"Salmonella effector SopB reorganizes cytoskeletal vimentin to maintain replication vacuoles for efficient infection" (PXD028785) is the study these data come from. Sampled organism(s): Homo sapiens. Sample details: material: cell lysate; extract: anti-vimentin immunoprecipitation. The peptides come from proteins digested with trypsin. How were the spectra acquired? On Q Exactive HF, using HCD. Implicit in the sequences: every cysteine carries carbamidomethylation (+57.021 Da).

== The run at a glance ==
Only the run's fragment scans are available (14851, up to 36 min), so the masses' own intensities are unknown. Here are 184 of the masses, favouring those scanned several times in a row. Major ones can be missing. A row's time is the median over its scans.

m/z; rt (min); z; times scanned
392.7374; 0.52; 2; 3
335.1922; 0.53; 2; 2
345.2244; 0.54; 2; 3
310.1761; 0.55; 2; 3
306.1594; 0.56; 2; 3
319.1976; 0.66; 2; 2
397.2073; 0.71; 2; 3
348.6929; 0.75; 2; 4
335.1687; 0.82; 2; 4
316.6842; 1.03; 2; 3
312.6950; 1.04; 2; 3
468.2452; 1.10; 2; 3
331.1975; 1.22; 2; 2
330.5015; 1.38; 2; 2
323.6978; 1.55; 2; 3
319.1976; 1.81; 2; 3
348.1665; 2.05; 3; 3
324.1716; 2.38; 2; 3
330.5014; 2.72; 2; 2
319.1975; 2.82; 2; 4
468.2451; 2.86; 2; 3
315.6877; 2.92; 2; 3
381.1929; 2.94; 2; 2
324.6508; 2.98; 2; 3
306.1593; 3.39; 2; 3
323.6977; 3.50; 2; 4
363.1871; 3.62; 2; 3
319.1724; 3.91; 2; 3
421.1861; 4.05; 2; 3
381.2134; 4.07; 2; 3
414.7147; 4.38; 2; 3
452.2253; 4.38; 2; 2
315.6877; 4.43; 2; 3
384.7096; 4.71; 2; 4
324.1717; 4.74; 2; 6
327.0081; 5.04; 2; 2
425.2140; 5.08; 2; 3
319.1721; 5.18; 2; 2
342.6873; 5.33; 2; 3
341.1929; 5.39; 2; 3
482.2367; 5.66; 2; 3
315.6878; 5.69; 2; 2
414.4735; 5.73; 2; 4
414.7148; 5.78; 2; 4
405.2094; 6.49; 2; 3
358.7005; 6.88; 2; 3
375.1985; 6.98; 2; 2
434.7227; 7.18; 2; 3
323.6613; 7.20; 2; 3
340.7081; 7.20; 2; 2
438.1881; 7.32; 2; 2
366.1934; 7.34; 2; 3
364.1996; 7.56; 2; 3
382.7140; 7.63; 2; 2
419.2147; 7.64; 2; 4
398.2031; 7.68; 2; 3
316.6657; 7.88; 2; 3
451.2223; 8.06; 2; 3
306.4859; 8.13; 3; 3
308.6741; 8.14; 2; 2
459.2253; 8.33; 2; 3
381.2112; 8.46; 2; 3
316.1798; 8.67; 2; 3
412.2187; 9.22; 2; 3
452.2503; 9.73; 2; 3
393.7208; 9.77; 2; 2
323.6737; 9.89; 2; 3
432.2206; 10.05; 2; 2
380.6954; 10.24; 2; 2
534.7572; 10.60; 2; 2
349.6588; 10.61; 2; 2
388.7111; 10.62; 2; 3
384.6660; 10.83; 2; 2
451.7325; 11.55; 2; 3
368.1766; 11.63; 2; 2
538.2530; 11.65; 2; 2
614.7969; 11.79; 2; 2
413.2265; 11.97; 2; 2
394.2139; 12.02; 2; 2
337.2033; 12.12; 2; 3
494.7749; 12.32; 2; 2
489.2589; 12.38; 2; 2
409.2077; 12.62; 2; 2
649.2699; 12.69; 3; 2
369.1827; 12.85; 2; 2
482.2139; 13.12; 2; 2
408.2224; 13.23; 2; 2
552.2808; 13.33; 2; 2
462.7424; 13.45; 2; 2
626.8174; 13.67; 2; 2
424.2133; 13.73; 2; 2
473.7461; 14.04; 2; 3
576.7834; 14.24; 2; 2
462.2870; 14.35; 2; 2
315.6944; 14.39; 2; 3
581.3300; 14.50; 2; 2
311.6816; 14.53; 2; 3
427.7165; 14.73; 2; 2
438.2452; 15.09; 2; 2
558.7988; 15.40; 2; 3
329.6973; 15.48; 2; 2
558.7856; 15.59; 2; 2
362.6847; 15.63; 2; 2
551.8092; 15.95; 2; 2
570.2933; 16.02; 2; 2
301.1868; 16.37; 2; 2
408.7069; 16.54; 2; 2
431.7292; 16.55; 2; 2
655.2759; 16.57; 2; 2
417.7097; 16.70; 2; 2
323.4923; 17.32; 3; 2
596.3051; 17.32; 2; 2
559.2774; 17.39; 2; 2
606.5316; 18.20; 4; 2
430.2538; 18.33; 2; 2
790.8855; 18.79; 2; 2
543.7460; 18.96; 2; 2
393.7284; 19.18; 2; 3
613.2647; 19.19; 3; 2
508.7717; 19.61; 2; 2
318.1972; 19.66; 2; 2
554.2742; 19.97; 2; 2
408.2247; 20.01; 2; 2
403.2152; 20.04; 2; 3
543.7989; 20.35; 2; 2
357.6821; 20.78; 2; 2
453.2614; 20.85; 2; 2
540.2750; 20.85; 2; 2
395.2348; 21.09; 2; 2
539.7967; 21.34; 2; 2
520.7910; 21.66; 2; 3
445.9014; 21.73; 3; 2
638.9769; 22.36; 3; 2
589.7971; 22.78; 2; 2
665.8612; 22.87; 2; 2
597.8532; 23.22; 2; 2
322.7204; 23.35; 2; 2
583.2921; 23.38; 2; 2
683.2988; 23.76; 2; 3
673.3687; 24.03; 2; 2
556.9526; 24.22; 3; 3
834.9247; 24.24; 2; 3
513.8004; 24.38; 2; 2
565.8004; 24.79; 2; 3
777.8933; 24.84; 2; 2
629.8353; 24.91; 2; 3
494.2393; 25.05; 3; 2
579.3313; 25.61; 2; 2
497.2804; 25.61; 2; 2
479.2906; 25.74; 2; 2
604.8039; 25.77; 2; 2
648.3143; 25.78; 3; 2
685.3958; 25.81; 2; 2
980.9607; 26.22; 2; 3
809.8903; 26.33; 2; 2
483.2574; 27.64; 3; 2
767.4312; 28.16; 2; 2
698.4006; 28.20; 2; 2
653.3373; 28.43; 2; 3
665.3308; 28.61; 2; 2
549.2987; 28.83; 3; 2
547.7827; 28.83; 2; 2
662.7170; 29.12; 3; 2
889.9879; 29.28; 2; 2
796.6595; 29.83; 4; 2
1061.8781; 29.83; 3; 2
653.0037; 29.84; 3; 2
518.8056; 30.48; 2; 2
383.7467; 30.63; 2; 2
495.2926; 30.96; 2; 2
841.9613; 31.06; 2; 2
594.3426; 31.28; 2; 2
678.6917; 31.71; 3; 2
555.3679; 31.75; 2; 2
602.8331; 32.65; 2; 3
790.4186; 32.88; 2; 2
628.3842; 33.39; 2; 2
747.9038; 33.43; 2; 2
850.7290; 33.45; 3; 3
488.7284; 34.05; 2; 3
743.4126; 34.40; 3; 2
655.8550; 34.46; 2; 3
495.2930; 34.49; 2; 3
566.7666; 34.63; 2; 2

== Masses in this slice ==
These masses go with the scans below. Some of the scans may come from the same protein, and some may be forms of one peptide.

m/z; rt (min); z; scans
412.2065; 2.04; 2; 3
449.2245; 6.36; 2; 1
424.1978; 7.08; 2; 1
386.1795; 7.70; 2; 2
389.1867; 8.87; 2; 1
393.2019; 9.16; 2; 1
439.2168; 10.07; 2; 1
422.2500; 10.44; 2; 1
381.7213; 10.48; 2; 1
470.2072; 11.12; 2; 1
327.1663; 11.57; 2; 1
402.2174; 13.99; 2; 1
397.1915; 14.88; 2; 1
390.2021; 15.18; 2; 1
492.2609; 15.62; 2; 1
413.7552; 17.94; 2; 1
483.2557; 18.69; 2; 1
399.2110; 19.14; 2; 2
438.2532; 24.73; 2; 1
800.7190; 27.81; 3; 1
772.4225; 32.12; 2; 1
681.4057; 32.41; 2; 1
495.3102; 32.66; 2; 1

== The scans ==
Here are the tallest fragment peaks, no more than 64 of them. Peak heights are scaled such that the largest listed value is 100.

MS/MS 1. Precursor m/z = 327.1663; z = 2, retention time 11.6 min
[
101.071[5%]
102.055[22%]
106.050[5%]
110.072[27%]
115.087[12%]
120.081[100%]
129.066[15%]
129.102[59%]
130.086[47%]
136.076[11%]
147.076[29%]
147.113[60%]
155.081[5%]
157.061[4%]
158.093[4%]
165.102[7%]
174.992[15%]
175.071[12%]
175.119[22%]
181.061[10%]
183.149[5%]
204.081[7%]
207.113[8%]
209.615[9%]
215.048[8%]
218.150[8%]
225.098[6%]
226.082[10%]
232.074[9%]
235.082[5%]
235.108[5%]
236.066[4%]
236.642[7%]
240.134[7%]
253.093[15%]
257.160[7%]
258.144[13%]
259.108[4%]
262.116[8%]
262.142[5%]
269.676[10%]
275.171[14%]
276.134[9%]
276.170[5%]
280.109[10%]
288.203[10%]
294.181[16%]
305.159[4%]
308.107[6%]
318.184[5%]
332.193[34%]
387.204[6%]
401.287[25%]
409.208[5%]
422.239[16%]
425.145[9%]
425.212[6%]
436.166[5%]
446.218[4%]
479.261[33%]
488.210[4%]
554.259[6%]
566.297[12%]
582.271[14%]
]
Fragment matches:
147.113 → y1 +K
275.171 → y3 +AG
332.193 → y4 +G
479.261 → y5 +F
240.134 → y5(2+)
566.297 → y6 +S
175.071 → b2 +SS
129.102 → y1-H2O
130.086 → y1-NH3
257.160 → y3-H2O
258.144 → y3-NH3
157.061 → b2-H2O
147.076 → a2
101.071 → int(GA-CO)
129.066 → int(GA)
207.113 → int(SF-CO)
235.108 → int(SF)
276.134 → int(FGA)
120.081 → imm F
Proposed sequence: SSFGAGK
Estimated probability: 95%
From: Echinoderm microtubule-associated protein-like 2 (EML2, O95834)

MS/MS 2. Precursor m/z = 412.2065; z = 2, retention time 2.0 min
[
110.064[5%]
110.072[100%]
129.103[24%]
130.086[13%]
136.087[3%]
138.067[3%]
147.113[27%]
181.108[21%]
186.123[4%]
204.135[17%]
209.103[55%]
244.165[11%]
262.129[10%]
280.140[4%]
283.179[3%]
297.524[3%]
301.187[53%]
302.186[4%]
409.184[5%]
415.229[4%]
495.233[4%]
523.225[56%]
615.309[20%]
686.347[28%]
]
Fragment matches:
147.113 → y1 +K
204.135 → y2 +G
301.187 → y3 +P
415.229 → y4 +N
615.309 → y6 +AE
686.347 → y7 +A
209.103 → b2 +HA
280.140 → b3 +A
409.184 → b4 +E
523.225 → b5 +N
129.103 → y1-H2O
130.086 → y1-NH3
186.123 → y2-H2O
283.179 → y3-H2O
262.129 → b3-H2O
181.108 → a2
495.233 → a5
110.072 → imm H
Proposed sequence: HAAENPGK
Estimated probability: 99%
From: Heterogeneous nuclear ribonucleoprotein U (HNRNPU, Q00839)

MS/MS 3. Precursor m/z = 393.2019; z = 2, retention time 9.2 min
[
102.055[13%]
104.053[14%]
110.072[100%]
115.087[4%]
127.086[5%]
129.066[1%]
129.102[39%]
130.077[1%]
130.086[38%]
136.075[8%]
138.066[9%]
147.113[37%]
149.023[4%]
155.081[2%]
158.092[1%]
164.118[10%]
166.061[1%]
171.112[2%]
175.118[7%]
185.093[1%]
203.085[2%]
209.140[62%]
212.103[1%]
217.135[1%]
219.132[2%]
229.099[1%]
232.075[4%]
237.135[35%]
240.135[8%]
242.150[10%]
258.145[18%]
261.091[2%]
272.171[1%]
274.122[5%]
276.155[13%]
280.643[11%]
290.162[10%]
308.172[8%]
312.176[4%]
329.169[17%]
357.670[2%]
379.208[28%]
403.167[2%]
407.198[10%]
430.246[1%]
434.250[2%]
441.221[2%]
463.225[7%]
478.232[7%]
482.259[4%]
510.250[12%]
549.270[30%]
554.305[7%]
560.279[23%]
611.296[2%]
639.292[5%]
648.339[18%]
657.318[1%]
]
Fragment matches:
147.113 → y1 +K
276.155 → y2 +E
407.198 → y3 +M
478.232 → y4 +A
549.270 → y5 +A
648.339 → y6 +V
237.135 → b2 +HV
308.172 → b3 +A
379.208 → b4 +A
510.250 → b5 +M
639.292 → b6 +E
129.102 → y1-H2O
130.086 → y1-NH3
258.145 → y2-H2O
290.162 → b3-H2O
209.140 → a2
611.296 → a6
171.112 → int(VA)
203.085 → int(AM)
242.150 → int(VAA)
261.091 → int(ME)
274.122 → int(AAM)
403.167 → int(AAME)
102.055 → imm E
104.053 → imm M
110.072 → imm H
Proposed sequence: HVAAMEK
Estimated probability: 99%
From: Hexokinase HKDC1 (HKDC1, Q2TB90)

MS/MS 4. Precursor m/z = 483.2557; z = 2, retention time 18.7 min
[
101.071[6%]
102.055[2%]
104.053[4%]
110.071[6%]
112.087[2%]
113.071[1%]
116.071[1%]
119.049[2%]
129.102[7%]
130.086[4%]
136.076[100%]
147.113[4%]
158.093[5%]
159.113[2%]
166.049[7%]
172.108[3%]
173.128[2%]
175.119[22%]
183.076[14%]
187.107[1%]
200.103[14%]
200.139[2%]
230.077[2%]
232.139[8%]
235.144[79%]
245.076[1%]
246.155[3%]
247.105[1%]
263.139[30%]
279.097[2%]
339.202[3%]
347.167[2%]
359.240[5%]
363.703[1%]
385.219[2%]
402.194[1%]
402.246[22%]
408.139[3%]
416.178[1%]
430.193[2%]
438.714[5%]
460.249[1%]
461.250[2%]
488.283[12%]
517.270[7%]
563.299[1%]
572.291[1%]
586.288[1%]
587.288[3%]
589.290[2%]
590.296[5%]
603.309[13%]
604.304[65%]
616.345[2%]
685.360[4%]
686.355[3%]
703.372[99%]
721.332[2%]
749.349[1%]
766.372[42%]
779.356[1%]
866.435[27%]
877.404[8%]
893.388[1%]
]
Fragment matches:
175.119 → y1 +R
402.246 → y3 +NI
517.270 → y4 +D
604.304 → y5 +S
703.372 → y6 +V
866.435 → y7 +Y
263.139 → b2 +VY
158.093 → y1-NH3
385.219 → y3-NH3
586.288 → y5-H2O
685.360 → y6-H2O
235.144 → a2
159.113 → int(VS-CO)
187.107 → int(VS)
230.077 → int(DN)
416.178 → int(VSDN)
430.193 → int(SDNI)
112.087 → imm R-NH3
136.076 → imm Y
Proposed sequence: VYVSDNIR
Estimated probability: 99%
From: Nuclear pore membrane glycoprotein 210 (NUP210, Q8TEM1)

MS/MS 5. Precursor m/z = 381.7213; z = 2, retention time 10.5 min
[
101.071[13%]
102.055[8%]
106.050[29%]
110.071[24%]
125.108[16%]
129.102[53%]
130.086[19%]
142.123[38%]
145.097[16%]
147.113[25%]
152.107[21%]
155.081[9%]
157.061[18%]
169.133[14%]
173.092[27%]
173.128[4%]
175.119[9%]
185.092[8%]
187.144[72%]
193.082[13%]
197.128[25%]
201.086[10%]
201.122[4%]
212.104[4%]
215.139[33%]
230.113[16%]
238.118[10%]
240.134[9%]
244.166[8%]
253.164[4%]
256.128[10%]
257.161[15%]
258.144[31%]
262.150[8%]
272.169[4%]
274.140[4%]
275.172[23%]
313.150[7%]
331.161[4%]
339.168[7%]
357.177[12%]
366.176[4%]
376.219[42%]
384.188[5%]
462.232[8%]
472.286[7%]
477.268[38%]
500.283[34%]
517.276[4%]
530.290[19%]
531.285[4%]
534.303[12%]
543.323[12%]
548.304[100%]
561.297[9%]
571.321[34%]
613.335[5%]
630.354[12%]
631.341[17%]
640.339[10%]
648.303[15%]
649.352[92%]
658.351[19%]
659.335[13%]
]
Fragment matches:
147.113 → y1 +K
275.172 → y2 +Q
376.219 → y3 +T
477.268 → y4 +T
548.304 → y5 +A
649.352 → y6 +T
215.139 → b2 +LT
129.102 → y1-H2O
130.086 → y1-NH3
257.161 → y2-H2O
258.144 → y2-NH3
530.290 → y5-H2O
631.341 → y6-H2O
197.128 → b2-H2O
187.144 → a2
145.097 → int(TA-CO)
155.081 → int(TA-H2O)
173.092 → int(TA)
212.104 → int(TQ-H2O)
230.113 → int(TQ)
256.128 → int(TAT-H2O)
274.140 → int(TAT)
313.150 → int(TTQ-H2O)
331.161 → int(TTQ)
101.071 → imm Q
Proposed sequence: LTATTQK
Estimated probability: 99%
From: Nucleoprotein TPR (TPR, P12270)

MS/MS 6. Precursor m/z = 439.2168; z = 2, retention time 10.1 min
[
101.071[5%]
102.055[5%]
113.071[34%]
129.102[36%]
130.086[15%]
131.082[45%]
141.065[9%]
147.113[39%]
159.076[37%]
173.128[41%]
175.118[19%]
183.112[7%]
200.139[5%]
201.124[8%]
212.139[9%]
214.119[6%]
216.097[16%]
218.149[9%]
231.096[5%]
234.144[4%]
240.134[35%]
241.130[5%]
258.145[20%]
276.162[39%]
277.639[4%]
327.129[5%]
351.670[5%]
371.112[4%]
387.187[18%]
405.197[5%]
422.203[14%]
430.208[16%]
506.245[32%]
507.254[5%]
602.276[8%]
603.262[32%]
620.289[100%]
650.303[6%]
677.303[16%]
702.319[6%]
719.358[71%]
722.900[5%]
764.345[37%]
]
Fragment matches:
147.113 → y1 +K
405.197 → y3 +EE
506.245 → y4 +T
620.289 → y5 +N
719.358 → y6 +V
159.076 → b2 +GT
258.145 → b3 +V
602.276 → b6 +NTE
129.102 → y1-H2O
130.086 → y1-NH3
387.187 → y3-H2O
603.262 → y5-NH3
351.670 → y6-NH3(2+)
141.065 → b2-H2O
240.134 → b3-H2O
131.082 → a2
430.208 → precursor-H2O(2+)
173.128 → int(TV-CO)
183.112 → int(TV-H2O)
201.124 → int(TV)
214.119 → int(VN)
216.097 → int(NT)
231.096 → int(TE)
102.055 → imm E
Proposed sequence: GTVNTEEK
Estimated probability: 99%
From: RNA-binding protein 25 (RBM25, P49756)

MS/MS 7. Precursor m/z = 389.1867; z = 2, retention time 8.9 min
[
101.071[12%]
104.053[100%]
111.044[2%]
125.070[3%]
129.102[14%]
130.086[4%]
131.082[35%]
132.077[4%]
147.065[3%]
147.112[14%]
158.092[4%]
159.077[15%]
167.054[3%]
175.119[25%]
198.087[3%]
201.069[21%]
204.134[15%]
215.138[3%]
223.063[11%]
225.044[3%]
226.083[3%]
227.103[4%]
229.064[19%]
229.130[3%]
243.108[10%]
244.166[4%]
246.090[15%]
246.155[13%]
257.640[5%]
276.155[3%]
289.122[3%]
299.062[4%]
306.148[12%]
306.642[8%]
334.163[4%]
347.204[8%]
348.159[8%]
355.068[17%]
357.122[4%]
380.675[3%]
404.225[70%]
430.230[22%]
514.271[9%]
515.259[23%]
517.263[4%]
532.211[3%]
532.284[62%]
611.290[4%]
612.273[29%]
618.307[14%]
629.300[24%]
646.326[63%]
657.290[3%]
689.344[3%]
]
Fragment matches:
175.119 → y1 +R
246.155 → y2 +A
347.204 → y3 +T
404.225 → y4 +G
532.284 → y5 +Q
646.326 → y6 +N
246.090 → b2 +MN
158.092 → y1-NH3
229.130 → y2-NH3
514.271 → y5-H2O
515.259 → y5-NH3
257.640 → y5-H2O(2+)
629.300 → y6-NH3
229.064 → b2-NH3
357.122 → b3-NH3
380.675 → precursor-NH3(2+)
131.082 → int(GT-CO)
159.077 → int(GT)
243.108 → int(NQ)
101.071 → imm Q
104.053 → imm M
Proposed sequence: MNQGTAR
Estimated probability: 99%
From: Matrin-3 (MATR3, P43243)

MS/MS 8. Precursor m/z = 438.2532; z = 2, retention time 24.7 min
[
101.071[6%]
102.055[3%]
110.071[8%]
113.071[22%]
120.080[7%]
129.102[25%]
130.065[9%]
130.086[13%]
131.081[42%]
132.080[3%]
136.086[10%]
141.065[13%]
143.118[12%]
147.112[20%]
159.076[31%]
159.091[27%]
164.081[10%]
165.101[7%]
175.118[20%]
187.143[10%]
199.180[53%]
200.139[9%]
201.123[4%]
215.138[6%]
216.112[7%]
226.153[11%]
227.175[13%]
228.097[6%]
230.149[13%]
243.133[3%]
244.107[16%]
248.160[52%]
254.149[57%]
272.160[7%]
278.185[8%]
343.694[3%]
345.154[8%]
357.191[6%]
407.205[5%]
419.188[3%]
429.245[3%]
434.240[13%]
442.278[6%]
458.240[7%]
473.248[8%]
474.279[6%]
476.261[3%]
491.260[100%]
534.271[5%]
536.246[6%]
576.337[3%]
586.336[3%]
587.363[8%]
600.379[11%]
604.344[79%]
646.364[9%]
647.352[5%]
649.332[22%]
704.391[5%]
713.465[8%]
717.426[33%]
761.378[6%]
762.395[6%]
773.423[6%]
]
Fragment matches:
147.112 → y1 +K
248.160 → y2 +T
434.240 → y3 +W
491.260 → y4 +G
604.344 → y5 +I
717.426 → y6 +L
159.076 → b2 +GT
272.160 → b3 +L
129.102 → y1-H2O
130.086 → y1-NH3
230.149 → y2-H2O
473.248 → y4-H2O
586.336 → y5-H2O
141.065 → b2-H2O
254.149 → b3-H2O
131.081 → a2
429.245 → precursor-H2O(2+)
187.143 → int(TL-CO)
199.180 → int(LI-CO)
215.138 → int(TL)
216.112 → int(GW-CO)
227.175 → int(LI)
244.107 → int(GW)
345.154 → int(GWT)
357.191 → int(IGW)
458.240 → int(IGWT)
159.091 → imm W
Proposed sequence: GTLIGWTK
Estimated probability: 99%
From: Hexokinase HKDC1 (HKDC1, Q2TB90)

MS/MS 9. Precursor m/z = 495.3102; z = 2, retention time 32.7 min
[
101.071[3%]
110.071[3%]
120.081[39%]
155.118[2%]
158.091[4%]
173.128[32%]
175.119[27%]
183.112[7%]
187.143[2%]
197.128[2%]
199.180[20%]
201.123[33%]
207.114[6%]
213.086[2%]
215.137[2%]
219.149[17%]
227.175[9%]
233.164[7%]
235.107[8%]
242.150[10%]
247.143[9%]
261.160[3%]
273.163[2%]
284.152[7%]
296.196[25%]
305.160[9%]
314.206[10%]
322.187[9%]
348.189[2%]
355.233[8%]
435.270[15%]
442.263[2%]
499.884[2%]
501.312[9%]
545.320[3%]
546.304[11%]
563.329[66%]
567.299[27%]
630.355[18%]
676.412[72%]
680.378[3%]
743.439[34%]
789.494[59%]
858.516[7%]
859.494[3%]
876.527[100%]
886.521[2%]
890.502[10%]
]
Fragment matches:
175.119 → y1 +R
322.187 → y2 +F
435.270 → y3 +I
563.329 → y4 +Q
676.412 → y5 +I
789.494 → y6 +L
876.527 → y7 +S
201.123 → b2 +IS
314.206 → b3 +L
158.091 → y1-NH3
305.160 → y2-NH3
545.320 → y4-H2O
546.304 → y4-NH3
858.516 → y7-H2O
859.494 → y7-NH3
183.112 → b2-H2O
296.196 → b3-H2O
173.128 → a2
199.180 → int(LI-CO)
227.175 → int(LI)
233.164 → int(IF-CO)
242.150 → int(IQ)
261.160 → int(IF)
355.233 → int(LIQ)
442.263 → int(SLIQ)
101.071 → imm Q
120.081 → imm F
Proposed sequence: ISLIQIFR
Estimated probability: 99%
From: Pre-mRNA-processing-splicing factor 8 (PRPF8, Q6P2Q9)
Likely also present: VFLENVIR (2+), giving b2 247.143, y4 501.312, y5 630.355, y6 743.439, y7 890.502

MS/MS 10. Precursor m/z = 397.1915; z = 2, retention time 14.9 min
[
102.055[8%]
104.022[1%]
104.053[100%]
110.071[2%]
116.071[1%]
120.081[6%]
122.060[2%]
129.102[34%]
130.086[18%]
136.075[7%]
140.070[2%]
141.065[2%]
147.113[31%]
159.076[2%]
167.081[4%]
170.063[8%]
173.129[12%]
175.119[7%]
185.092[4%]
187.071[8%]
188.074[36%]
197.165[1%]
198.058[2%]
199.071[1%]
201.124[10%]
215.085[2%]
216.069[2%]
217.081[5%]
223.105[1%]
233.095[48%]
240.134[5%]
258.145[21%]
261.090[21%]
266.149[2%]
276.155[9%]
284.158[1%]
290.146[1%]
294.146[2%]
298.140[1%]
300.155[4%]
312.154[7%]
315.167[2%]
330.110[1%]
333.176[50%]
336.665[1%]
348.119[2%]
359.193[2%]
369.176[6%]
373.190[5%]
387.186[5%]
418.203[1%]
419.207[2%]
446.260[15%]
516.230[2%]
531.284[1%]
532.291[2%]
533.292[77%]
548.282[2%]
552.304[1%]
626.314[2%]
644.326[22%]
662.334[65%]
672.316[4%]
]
Fragment matches:
147.113 → y1 +K
276.155 → y2 +E
333.176 → y3 +G
446.260 → y4 +L
533.292 → y5 +S
662.334 → y6 +E
261.090 → b2 +ME
348.119 → b3 +S
129.102 → y1-H2O
130.086 → y1-NH3
258.145 → y2-H2O
315.167 → y3-H2O
644.326 → y6-H2O
330.110 → b3-H2O
233.095 → a2
159.076 → int(GE-CO)
173.129 → int(SL-CO)
187.071 → int(GE)
199.071 → int(ES-H2O)
201.124 → int(SL)
217.081 → int(ES)
300.155 → int(LGE)
387.186 → int(ESLG)
102.055 → imm E
104.053 → imm M
Proposed sequence: MESLGEK
Estimated probability: 99%
From: Isoform 3 of Glutaminase kidney isoform, mitochondrial (GLS, O94925-3)

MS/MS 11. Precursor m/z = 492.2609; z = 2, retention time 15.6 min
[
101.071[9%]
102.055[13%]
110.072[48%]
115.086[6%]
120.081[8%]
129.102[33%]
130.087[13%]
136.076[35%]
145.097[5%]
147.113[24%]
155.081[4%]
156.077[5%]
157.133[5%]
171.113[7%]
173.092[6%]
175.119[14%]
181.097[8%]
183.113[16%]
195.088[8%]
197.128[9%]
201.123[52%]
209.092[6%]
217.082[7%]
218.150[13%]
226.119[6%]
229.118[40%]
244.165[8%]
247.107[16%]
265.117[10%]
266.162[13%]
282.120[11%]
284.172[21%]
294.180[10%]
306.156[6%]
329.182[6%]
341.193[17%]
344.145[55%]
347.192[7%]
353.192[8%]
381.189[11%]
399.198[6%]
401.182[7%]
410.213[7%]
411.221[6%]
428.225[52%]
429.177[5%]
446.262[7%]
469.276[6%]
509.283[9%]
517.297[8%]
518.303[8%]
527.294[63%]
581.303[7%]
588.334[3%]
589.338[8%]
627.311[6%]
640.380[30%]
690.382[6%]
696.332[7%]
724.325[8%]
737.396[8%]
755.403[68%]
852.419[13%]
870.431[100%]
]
Fragment matches:
147.113 → y1 +K
284.172 → y2 +H
341.193 → y3 +G
428.225 → y4 +S
527.294 → y5 +V
640.380 → y6 +I
755.403 → y7 +D
870.431 → y8 +D
229.118 → b2 +ID
344.145 → b3 +D
129.102 → y1-H2O
130.087 → y1-NH3
266.162 → y2-H2O
410.213 → y4-H2O
509.283 → y5-H2O
737.396 → y7-H2O
852.419 → y8-H2O
201.123 → a2
195.088 → int(GH)
282.120 → int(SGH)
381.189 → int(VSGH)
110.072 → imm H
Proposed sequence: IDDIVSGHK
Estimated probability: 99%
From: T-complex protein 1 subunit gamma (CCT3, P49368)

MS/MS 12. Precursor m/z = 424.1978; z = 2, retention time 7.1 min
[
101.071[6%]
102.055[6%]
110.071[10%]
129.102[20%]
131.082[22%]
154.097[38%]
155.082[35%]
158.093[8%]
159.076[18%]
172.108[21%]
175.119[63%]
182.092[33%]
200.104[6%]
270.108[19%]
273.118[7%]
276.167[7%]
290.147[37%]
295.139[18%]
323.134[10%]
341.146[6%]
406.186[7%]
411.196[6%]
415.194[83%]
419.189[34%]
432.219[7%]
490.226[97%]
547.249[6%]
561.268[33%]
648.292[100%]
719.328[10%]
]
Fragment matches:
175.119 → y1 +R
290.147 → y2 +D
419.189 → y3 +E
490.226 → y4 +A
561.268 → y5 +A
648.292 → y6 +S
719.328 → y7 +A
200.104 → b2 +QA
158.093 → y1-NH3
273.118 → y2-NH3
182.092 → b2-H2O
270.108 → b3-NH3
341.146 → b4-NH3
411.196 → b5-H2O
101.071 → a1
172.108 → a2
415.194 → precursor-H2O(2+)
131.082 → int(AS-CO)
159.076 → int(AS)
102.055 → imm E
Proposed sequence: QASAAEDR
Estimated probability: 99%
From: Lamin-B2 (LMNB2, Q03252)

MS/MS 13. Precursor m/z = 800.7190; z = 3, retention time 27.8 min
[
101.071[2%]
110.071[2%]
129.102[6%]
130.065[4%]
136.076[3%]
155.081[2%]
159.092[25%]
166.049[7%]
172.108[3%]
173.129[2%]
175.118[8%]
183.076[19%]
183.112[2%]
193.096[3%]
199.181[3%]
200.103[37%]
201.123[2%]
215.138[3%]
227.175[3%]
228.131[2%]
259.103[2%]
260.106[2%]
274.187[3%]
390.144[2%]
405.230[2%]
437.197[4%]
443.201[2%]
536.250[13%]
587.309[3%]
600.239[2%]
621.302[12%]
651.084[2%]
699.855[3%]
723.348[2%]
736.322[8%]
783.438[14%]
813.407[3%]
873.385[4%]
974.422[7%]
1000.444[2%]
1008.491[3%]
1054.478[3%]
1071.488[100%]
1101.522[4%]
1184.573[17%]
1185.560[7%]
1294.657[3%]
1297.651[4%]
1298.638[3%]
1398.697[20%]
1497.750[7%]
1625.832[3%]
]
Fragment matches:
175.118 → y1 +R
405.230 → y3 +VM
621.302 → y5 +SE
736.322 → y6 +D
873.385 → y7 +H
437.197 → y7(2+)
974.422 → y8 +T
1071.488 → y9 +P
536.250 → y9(2+)
1184.573 → y10 +I
1297.651 → y11 +L
1398.697 → y12 +T
699.855 → y12(2+)
1497.750 → y13 +V
1625.832 → y14 +Q
813.407 → y14(2+)
200.103 → b2 +AQ
443.201 → b4 +WG
1054.478 → y9-NH3
183.076 → b2-NH3
172.108 → a2
173.129 → int(VT-CO)
183.112 → int(VT-H2O)
199.181 → int(LI-CO)
201.123 → int(VT)
215.138 → int(TL)
227.175 → int(LI)
259.103 → int(GSN)
260.106 → int(MQ)
390.144 → int(GSNM)
101.071 → imm Q
110.071 → imm H
159.092 → imm W
Proposed sequence: AQWGSNMQVTLIPTHDSEVMR
Estimated probability: 99%
From: Microtubule-associated protein 1B (MAP1B, P46821)

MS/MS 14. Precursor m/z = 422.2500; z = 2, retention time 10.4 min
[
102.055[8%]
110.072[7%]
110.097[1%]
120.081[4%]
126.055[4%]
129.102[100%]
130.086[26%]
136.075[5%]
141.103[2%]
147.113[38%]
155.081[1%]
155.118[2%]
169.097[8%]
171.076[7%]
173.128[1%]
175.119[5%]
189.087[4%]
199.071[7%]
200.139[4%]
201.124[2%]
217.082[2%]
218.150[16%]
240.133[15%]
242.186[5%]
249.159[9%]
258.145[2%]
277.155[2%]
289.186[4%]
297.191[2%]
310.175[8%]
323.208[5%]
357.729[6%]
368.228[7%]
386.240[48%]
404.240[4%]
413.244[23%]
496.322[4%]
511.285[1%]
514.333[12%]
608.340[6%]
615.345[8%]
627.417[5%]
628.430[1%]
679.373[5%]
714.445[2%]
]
Fragment matches:
147.113 → y1 +K
218.150 → y2 +A
289.186 → y3 +A
386.240 → y4 +P
514.333 → y5 +K
627.417 → y6 +L
714.445 → y7 +S
357.729 → y7(2+)
217.082 → b2 +ES
129.102 → y1-H2O
130.086 → y1-NH3
200.139 → y2-H2O
201.124 → y2-NH3
368.228 → y4-H2O
249.159 → y5-NH3(2+)
199.071 → b2-H2O
608.340 → b6-H2O
679.373 → b7-H2O
102.055 → a1
189.087 → a2
413.244 → precursor-H2O(2+)
141.103 → int(PA-CO)
169.097 → int(PA)
240.133 → int(PAA)
242.186 → int(LK)
297.191 → int(KPA)
Proposed sequence: ESLKPAAK
Estimated probability: 99%
From: Microtubule-associated protein 1B (MAP1B, P46821)

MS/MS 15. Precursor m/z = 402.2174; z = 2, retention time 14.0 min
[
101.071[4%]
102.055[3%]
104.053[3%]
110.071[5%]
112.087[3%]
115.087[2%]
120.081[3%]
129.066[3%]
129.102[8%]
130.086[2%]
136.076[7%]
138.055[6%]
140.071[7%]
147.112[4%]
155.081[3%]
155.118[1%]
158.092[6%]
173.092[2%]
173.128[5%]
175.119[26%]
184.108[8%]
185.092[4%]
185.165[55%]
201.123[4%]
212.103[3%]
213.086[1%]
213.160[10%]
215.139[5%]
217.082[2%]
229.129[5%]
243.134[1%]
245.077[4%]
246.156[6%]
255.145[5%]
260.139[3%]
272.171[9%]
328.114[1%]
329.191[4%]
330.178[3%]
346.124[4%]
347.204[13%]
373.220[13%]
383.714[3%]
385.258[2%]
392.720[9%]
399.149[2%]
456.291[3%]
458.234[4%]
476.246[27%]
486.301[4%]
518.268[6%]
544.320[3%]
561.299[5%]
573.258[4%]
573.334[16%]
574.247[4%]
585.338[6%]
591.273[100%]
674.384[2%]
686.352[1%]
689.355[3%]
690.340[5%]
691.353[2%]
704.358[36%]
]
Fragment matches:
175.119 → y1 +R
246.156 → y2 +A
347.204 → y3 +T
476.246 → y4 +E
591.273 → y5 +D
704.358 → y6 +L
213.160 → b2 +VL
158.092 → y1-NH3
229.129 → y2-NH3
329.191 → y3-H2O
330.178 → y3-NH3
458.234 → y4-H2O
573.258 → y5-H2O
574.247 → y5-NH3
686.352 → y6-H2O
185.165 → a2
155.081 → int(TA-H2O)
173.092 → int(TA)
217.082 → int(DE-CO)
245.077 → int(DE)
328.114 → int(DET-H2O)
346.124 → int(DET)
102.055 → imm E
112.087 → imm R-NH3
Proposed sequence: VLDETAR
Estimated probability: 99%
From: Lamin-B2 (LMNB2, Q03252)

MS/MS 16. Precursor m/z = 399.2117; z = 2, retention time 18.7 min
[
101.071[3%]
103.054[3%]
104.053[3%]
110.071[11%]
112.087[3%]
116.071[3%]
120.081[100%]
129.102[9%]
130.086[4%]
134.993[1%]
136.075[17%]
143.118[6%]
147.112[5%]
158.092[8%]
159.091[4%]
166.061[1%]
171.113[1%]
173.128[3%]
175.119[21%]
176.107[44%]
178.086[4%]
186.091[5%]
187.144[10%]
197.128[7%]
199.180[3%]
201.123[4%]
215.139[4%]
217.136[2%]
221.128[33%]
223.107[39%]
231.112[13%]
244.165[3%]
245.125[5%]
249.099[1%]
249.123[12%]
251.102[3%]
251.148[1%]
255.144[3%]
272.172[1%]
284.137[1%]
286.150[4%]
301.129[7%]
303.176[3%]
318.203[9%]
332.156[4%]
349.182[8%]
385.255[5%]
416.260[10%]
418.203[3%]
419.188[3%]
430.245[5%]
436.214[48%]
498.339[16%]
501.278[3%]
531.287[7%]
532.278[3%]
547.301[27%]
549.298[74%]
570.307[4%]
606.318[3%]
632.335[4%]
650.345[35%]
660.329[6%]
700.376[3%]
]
Fragment matches:
175.119 → y1 +R
349.182 → y3 +SS
436.214 → y4 +S
549.298 → y5 +L
650.345 → y6 +T
249.123 → b2 +FT
158.092 → y1-NH3
245.125 → y2-NH3
332.156 → y3-NH3
418.203 → y4-H2O
419.188 → y4-NH3
531.287 → y5-H2O
632.335 → y6-H2O
231.112 → b2-H2O
221.128 → a2
173.128 → int(LS-CO)
187.144 → int(TL-CO)
197.128 → int(TL-H2O)
201.123 → int(LS)
215.139 → int(TL)
112.087 → imm R-NH3
120.081 → imm F
Proposed sequence: FTLSSSR
Estimated probability: 99%
From: WD repeat-containing protein 75 (WDR75, Q8IWA0)

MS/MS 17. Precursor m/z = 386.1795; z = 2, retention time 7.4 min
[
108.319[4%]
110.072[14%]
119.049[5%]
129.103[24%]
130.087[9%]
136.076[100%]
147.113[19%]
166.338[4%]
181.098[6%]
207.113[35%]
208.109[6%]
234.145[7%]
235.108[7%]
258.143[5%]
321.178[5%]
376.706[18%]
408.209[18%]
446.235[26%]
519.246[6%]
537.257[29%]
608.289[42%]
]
Fragment matches:
147.113 → y1 +K
234.145 → y2 +S
321.178 → y3 +S
408.209 → y4 +S
537.257 → y5 +E
608.289 → y6 +A
235.108 → b2 +YA
129.103 → y1-H2O
130.087 → y1-NH3
519.246 → y5-H2O
207.113 → a2
136.076 → imm Y
Proposed sequence: YAESSSK
Estimated probability: 99%
From: Ankycorbin (RAI14, Q9P0K7)

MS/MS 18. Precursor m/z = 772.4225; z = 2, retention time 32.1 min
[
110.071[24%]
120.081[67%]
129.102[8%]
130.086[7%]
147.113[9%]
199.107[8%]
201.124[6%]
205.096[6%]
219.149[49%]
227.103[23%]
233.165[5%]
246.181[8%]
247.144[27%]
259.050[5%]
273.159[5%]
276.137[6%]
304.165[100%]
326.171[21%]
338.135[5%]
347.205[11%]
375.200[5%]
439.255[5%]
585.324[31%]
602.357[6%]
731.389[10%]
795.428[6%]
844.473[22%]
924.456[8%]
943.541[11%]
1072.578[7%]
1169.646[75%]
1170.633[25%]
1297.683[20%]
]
Fragment matches:
147.113 → y1 +K
246.181 → y2 +V
602.357 → y5 +NLE
731.389 → y6 +E
844.473 → y7 +L
943.541 → y8 +V
1072.578 → y9 +E
1169.646 → y10 +P
585.324 → y10(2+)
1297.683 → y12 +GA
247.144 → b2 +VF
304.165 → b3 +G
375.200 → b4 +A
129.102 → y1-H2O
130.086 → y1-NH3
795.428 → b8-H2O
219.149 → a2
347.205 → a4
199.107 → int(PE-CO)
205.096 → int(FG)
227.103 → int(PE)
326.171 → int(PEV)
439.255 → int(PEVL)
120.081 → imm F
Proposed sequence: VFGAPEVLENLEVK
Estimated probability: 99%
From: Nuclear pore membrane glycoprotein 210 (NUP210, Q8TEM1)

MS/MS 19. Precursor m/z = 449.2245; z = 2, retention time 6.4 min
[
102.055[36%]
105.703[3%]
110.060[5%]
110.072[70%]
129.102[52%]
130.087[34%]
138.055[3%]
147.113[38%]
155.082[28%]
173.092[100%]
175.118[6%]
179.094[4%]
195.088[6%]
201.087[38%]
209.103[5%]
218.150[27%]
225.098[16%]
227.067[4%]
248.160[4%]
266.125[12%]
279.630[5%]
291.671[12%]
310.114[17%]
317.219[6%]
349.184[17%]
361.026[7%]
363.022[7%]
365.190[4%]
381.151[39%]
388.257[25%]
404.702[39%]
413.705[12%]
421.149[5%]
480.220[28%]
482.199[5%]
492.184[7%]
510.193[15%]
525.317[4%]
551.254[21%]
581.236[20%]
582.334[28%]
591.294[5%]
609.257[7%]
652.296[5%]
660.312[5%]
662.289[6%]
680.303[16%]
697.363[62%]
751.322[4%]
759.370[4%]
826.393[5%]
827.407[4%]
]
Fragment matches:
147.113 → y1 +K
218.150 → y2 +A
317.219 → y3 +V
388.257 → y4 +A
525.317 → y5 +H
582.334 → y6 +G
291.671 → y6(2+)
697.363 → y7 +D
349.184 → y7(2+)
826.393 → y8 +E
413.705 → y8(2+)
201.087 → b2 +AE
510.193 → b5 +DGH
581.236 → b6 +A
680.303 → b7 +V
129.102 → y1-H2O
130.087 → y1-NH3
404.702 → y8-H2O(2+)
492.184 → b5-H2O
662.289 → b7-H2O
173.092 → a2
482.199 → a5
195.088 → int(GH)
209.103 → int(HA)
266.125 → int(GHA)
310.114 → int(DGH)
381.151 → int(DGHA)
102.055 → imm E
110.072 → imm H
Proposed sequence: AEDGHAVAK
Estimated probability: 99%
From: Lamin-B2 (LMNB2, Q03252)

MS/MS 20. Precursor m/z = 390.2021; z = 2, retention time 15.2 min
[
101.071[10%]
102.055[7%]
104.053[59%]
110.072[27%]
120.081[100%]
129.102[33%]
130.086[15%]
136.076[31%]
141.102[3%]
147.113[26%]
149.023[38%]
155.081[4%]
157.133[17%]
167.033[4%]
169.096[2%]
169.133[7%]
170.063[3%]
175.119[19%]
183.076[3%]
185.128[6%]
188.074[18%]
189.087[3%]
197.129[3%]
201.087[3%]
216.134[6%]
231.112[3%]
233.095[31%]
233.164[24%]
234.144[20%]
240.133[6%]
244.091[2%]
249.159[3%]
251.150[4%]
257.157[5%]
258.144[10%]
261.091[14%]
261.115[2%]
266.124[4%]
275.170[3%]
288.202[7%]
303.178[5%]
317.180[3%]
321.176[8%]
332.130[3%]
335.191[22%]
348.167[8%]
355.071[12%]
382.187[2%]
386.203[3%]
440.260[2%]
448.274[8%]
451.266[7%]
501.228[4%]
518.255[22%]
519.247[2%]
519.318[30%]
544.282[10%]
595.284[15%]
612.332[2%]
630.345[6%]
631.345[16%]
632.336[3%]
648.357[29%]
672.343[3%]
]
Fragment matches:
147.113 → y1 +K
234.144 → y2 +S
335.191 → y3 +T
448.274 → y4 +L
519.318 → y5 +A
648.357 → y6 +E
261.091 → b2 +ME
332.130 → b3 +A
129.102 → y1-H2O
130.086 → y1-NH3
216.134 → y2-H2O
317.180 → y3-H2O
630.345 → y6-H2O
233.095 → a2
102.055 → imm E
104.053 → imm M
Proposed sequence: MEALTSK
Estimated probability: 99%
From: Prolyl 4-hydroxylase subunit alpha-2 (P4HA2, O15460)

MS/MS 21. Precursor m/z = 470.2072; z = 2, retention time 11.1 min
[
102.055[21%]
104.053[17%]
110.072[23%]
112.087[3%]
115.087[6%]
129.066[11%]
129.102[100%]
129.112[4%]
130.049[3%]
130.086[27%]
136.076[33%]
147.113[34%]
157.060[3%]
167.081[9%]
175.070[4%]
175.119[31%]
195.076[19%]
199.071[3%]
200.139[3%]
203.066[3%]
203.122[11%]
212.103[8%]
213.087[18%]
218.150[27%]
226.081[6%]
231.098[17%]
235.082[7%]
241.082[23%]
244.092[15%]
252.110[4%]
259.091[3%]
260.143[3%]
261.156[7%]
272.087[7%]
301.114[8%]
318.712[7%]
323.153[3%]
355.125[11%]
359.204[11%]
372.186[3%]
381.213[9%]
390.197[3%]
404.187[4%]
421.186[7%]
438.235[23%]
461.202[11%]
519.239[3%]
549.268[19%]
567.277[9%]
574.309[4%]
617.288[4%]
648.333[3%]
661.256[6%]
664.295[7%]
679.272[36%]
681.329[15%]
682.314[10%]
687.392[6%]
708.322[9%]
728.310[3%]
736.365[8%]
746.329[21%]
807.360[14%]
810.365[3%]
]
Fragment matches:
147.113 → y1 +K
218.150 → y2 +A
381.213 → y3 +Y
438.235 → y4 +G
567.277 → y5 +E
810.365 → y7 +EN
259.091 → b2 +EE
129.102 → y1-H2O
130.086 → y1-NH3
200.139 → y2-H2O
549.268 → y5-H2O
664.295 → y6-NH3
241.082 → b2-H2O
355.125 → b3-H2O
102.055 → a1
231.098 → a2
461.202 → precursor-H2O(2+)
301.114 → int(NEG)
136.076 → imm Y
Proposed sequence: EENEGYAK
Estimated probability: 99%
From: THO complex subunit 2 (THOC2, Q8NI27)

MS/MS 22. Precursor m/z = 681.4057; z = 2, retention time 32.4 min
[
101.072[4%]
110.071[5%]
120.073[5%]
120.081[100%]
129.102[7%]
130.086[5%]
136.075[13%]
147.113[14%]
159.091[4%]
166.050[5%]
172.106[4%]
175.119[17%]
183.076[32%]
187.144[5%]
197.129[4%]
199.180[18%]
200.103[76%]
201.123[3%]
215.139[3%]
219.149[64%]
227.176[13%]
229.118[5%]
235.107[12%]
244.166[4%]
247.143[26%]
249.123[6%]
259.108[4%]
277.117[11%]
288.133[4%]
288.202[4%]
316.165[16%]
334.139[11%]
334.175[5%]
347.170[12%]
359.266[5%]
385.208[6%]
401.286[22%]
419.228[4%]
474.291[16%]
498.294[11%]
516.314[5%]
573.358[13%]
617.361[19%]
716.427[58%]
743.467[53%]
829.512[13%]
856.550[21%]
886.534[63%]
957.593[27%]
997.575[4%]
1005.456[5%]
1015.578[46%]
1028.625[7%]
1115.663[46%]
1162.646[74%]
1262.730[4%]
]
Fragment matches:
147.113 → y1 +K
359.266 → y3 +IV
474.291 → y4 +D
573.358 → y5 +V
743.467 → y7 +GL
856.550 → y8 +L
957.593 → y9 +T
1028.625 → y10 +A
1115.663 → y11 +S
1262.730 → y12 +F
247.143 → b2 +VF
334.175 → b3 +S
129.102 → y1-H2O
130.086 → y1-NH3
316.165 → b3-H2O
219.149 → a2
187.144 → int(TL-CO)
197.129 → int(TL-H2O)
201.123 → int(DI-CO)
215.139 → int(TL)
229.118 → int(DI)
235.107 → int(FS)
385.208 → int(GLVD)
120.081 → imm F
Proposed sequence: VFSATLGLVDIVK
Estimated probability: 99%
From: Poly [ADP-ribose] polymerase 1 (PARP1, P09874)

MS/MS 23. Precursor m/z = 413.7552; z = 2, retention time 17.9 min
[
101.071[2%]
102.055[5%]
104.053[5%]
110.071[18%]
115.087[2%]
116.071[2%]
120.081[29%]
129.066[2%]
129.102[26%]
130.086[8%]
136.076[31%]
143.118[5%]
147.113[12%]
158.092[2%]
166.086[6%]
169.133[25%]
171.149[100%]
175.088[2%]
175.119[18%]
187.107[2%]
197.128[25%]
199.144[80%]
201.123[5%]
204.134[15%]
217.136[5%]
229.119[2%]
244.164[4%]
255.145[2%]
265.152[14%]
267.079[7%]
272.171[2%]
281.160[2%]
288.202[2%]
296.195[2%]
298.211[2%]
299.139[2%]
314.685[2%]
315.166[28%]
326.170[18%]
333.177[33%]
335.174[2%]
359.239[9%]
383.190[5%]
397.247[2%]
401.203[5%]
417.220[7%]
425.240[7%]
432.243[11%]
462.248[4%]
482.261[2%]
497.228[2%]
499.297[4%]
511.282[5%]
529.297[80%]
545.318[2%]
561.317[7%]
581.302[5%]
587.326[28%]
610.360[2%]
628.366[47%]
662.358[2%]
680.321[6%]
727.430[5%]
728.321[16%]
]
Fragment matches:
116.071 → y1 +P
401.203 → y4 +AVD
529.297 → y5 +K
265.152 → y5(2+)
628.366 → y6 +V
314.685 → y6(2+)
727.430 → y7 +V
199.144 → b2 +VV
298.211 → b3 +V
383.190 → y4-H2O
511.282 → y5-H2O
610.360 → y6-H2O
171.149 → a2
Proposed sequence: VVVKAVDP
Estimated probability: 95%
From: Nuclear pore membrane glycoprotein 210 (NUP210, Q8TEM1)

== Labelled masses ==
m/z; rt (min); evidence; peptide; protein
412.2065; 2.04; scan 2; HAAENPGK; HNRNPU
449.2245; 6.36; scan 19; AEDGHAVAK; LMNB2
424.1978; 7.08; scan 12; QASAAEDR; LMNB2
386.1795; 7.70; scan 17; YAESSSK; RAI14
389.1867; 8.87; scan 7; MNQGTAR; MATR3
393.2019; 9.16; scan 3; HVAAMEK; HKDC1
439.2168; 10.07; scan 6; GTVNTEEK; RBM25
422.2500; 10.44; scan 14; ESLKPAAK; MAP1B
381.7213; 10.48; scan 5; LTATTQK; TPR
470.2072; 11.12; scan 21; EENEGYAK; THOC2
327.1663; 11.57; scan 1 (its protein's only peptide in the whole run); SSFGAGK; EML2 (rests on one peptide)
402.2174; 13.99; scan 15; VLDETAR; LMNB2
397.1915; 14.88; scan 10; MESLGEK; GLS
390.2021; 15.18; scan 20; MEALTSK; P4HA2
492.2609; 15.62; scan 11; IDDIVSGHK; CCT3
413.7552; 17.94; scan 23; VVVKAVDP; NUP210
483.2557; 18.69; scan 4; VYVSDNIR; NUP210
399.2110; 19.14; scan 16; FTLSSSR; WDR75
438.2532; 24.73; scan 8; GTLIGWTK; HKDC1
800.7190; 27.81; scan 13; AQWGSNMQVTLIPTHDSEVMR; MAP1B
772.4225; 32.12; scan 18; VFGAPEVLENLEVK; NUP210
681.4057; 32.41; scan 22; VFSATLGLVDIVK; PARP1
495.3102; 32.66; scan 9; ISLIQIFR; PRPF8

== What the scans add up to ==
- Scans 3 and 8: 2 peptides of Hexokinase HKDC1 (HKDC1, Q2TB90). These scans cover residues 338-344 and 613-620 of its 917 residues.
- Scans 4, 18 and 23: 3 peptides of Nuclear pore membrane glycoprotein 210 (NUP210, Q8TEM1). These scans cover residues 380-387, 1255-1262 and 1711-1724 of its 1887 residues.
- Scans 12, 15 and 19: 3 peptides of Lamin-B2 (LMNB2, Q03252). These scans cover residues 106-112, 187-195 and 327-334 of its 620 residues.
- Scans 13 and 14: 2 peptides of Microtubule-associated protein 1B (MAP1B, P46821). These scans cover residues 543-550 and 2410-2430 of its 2468 residues.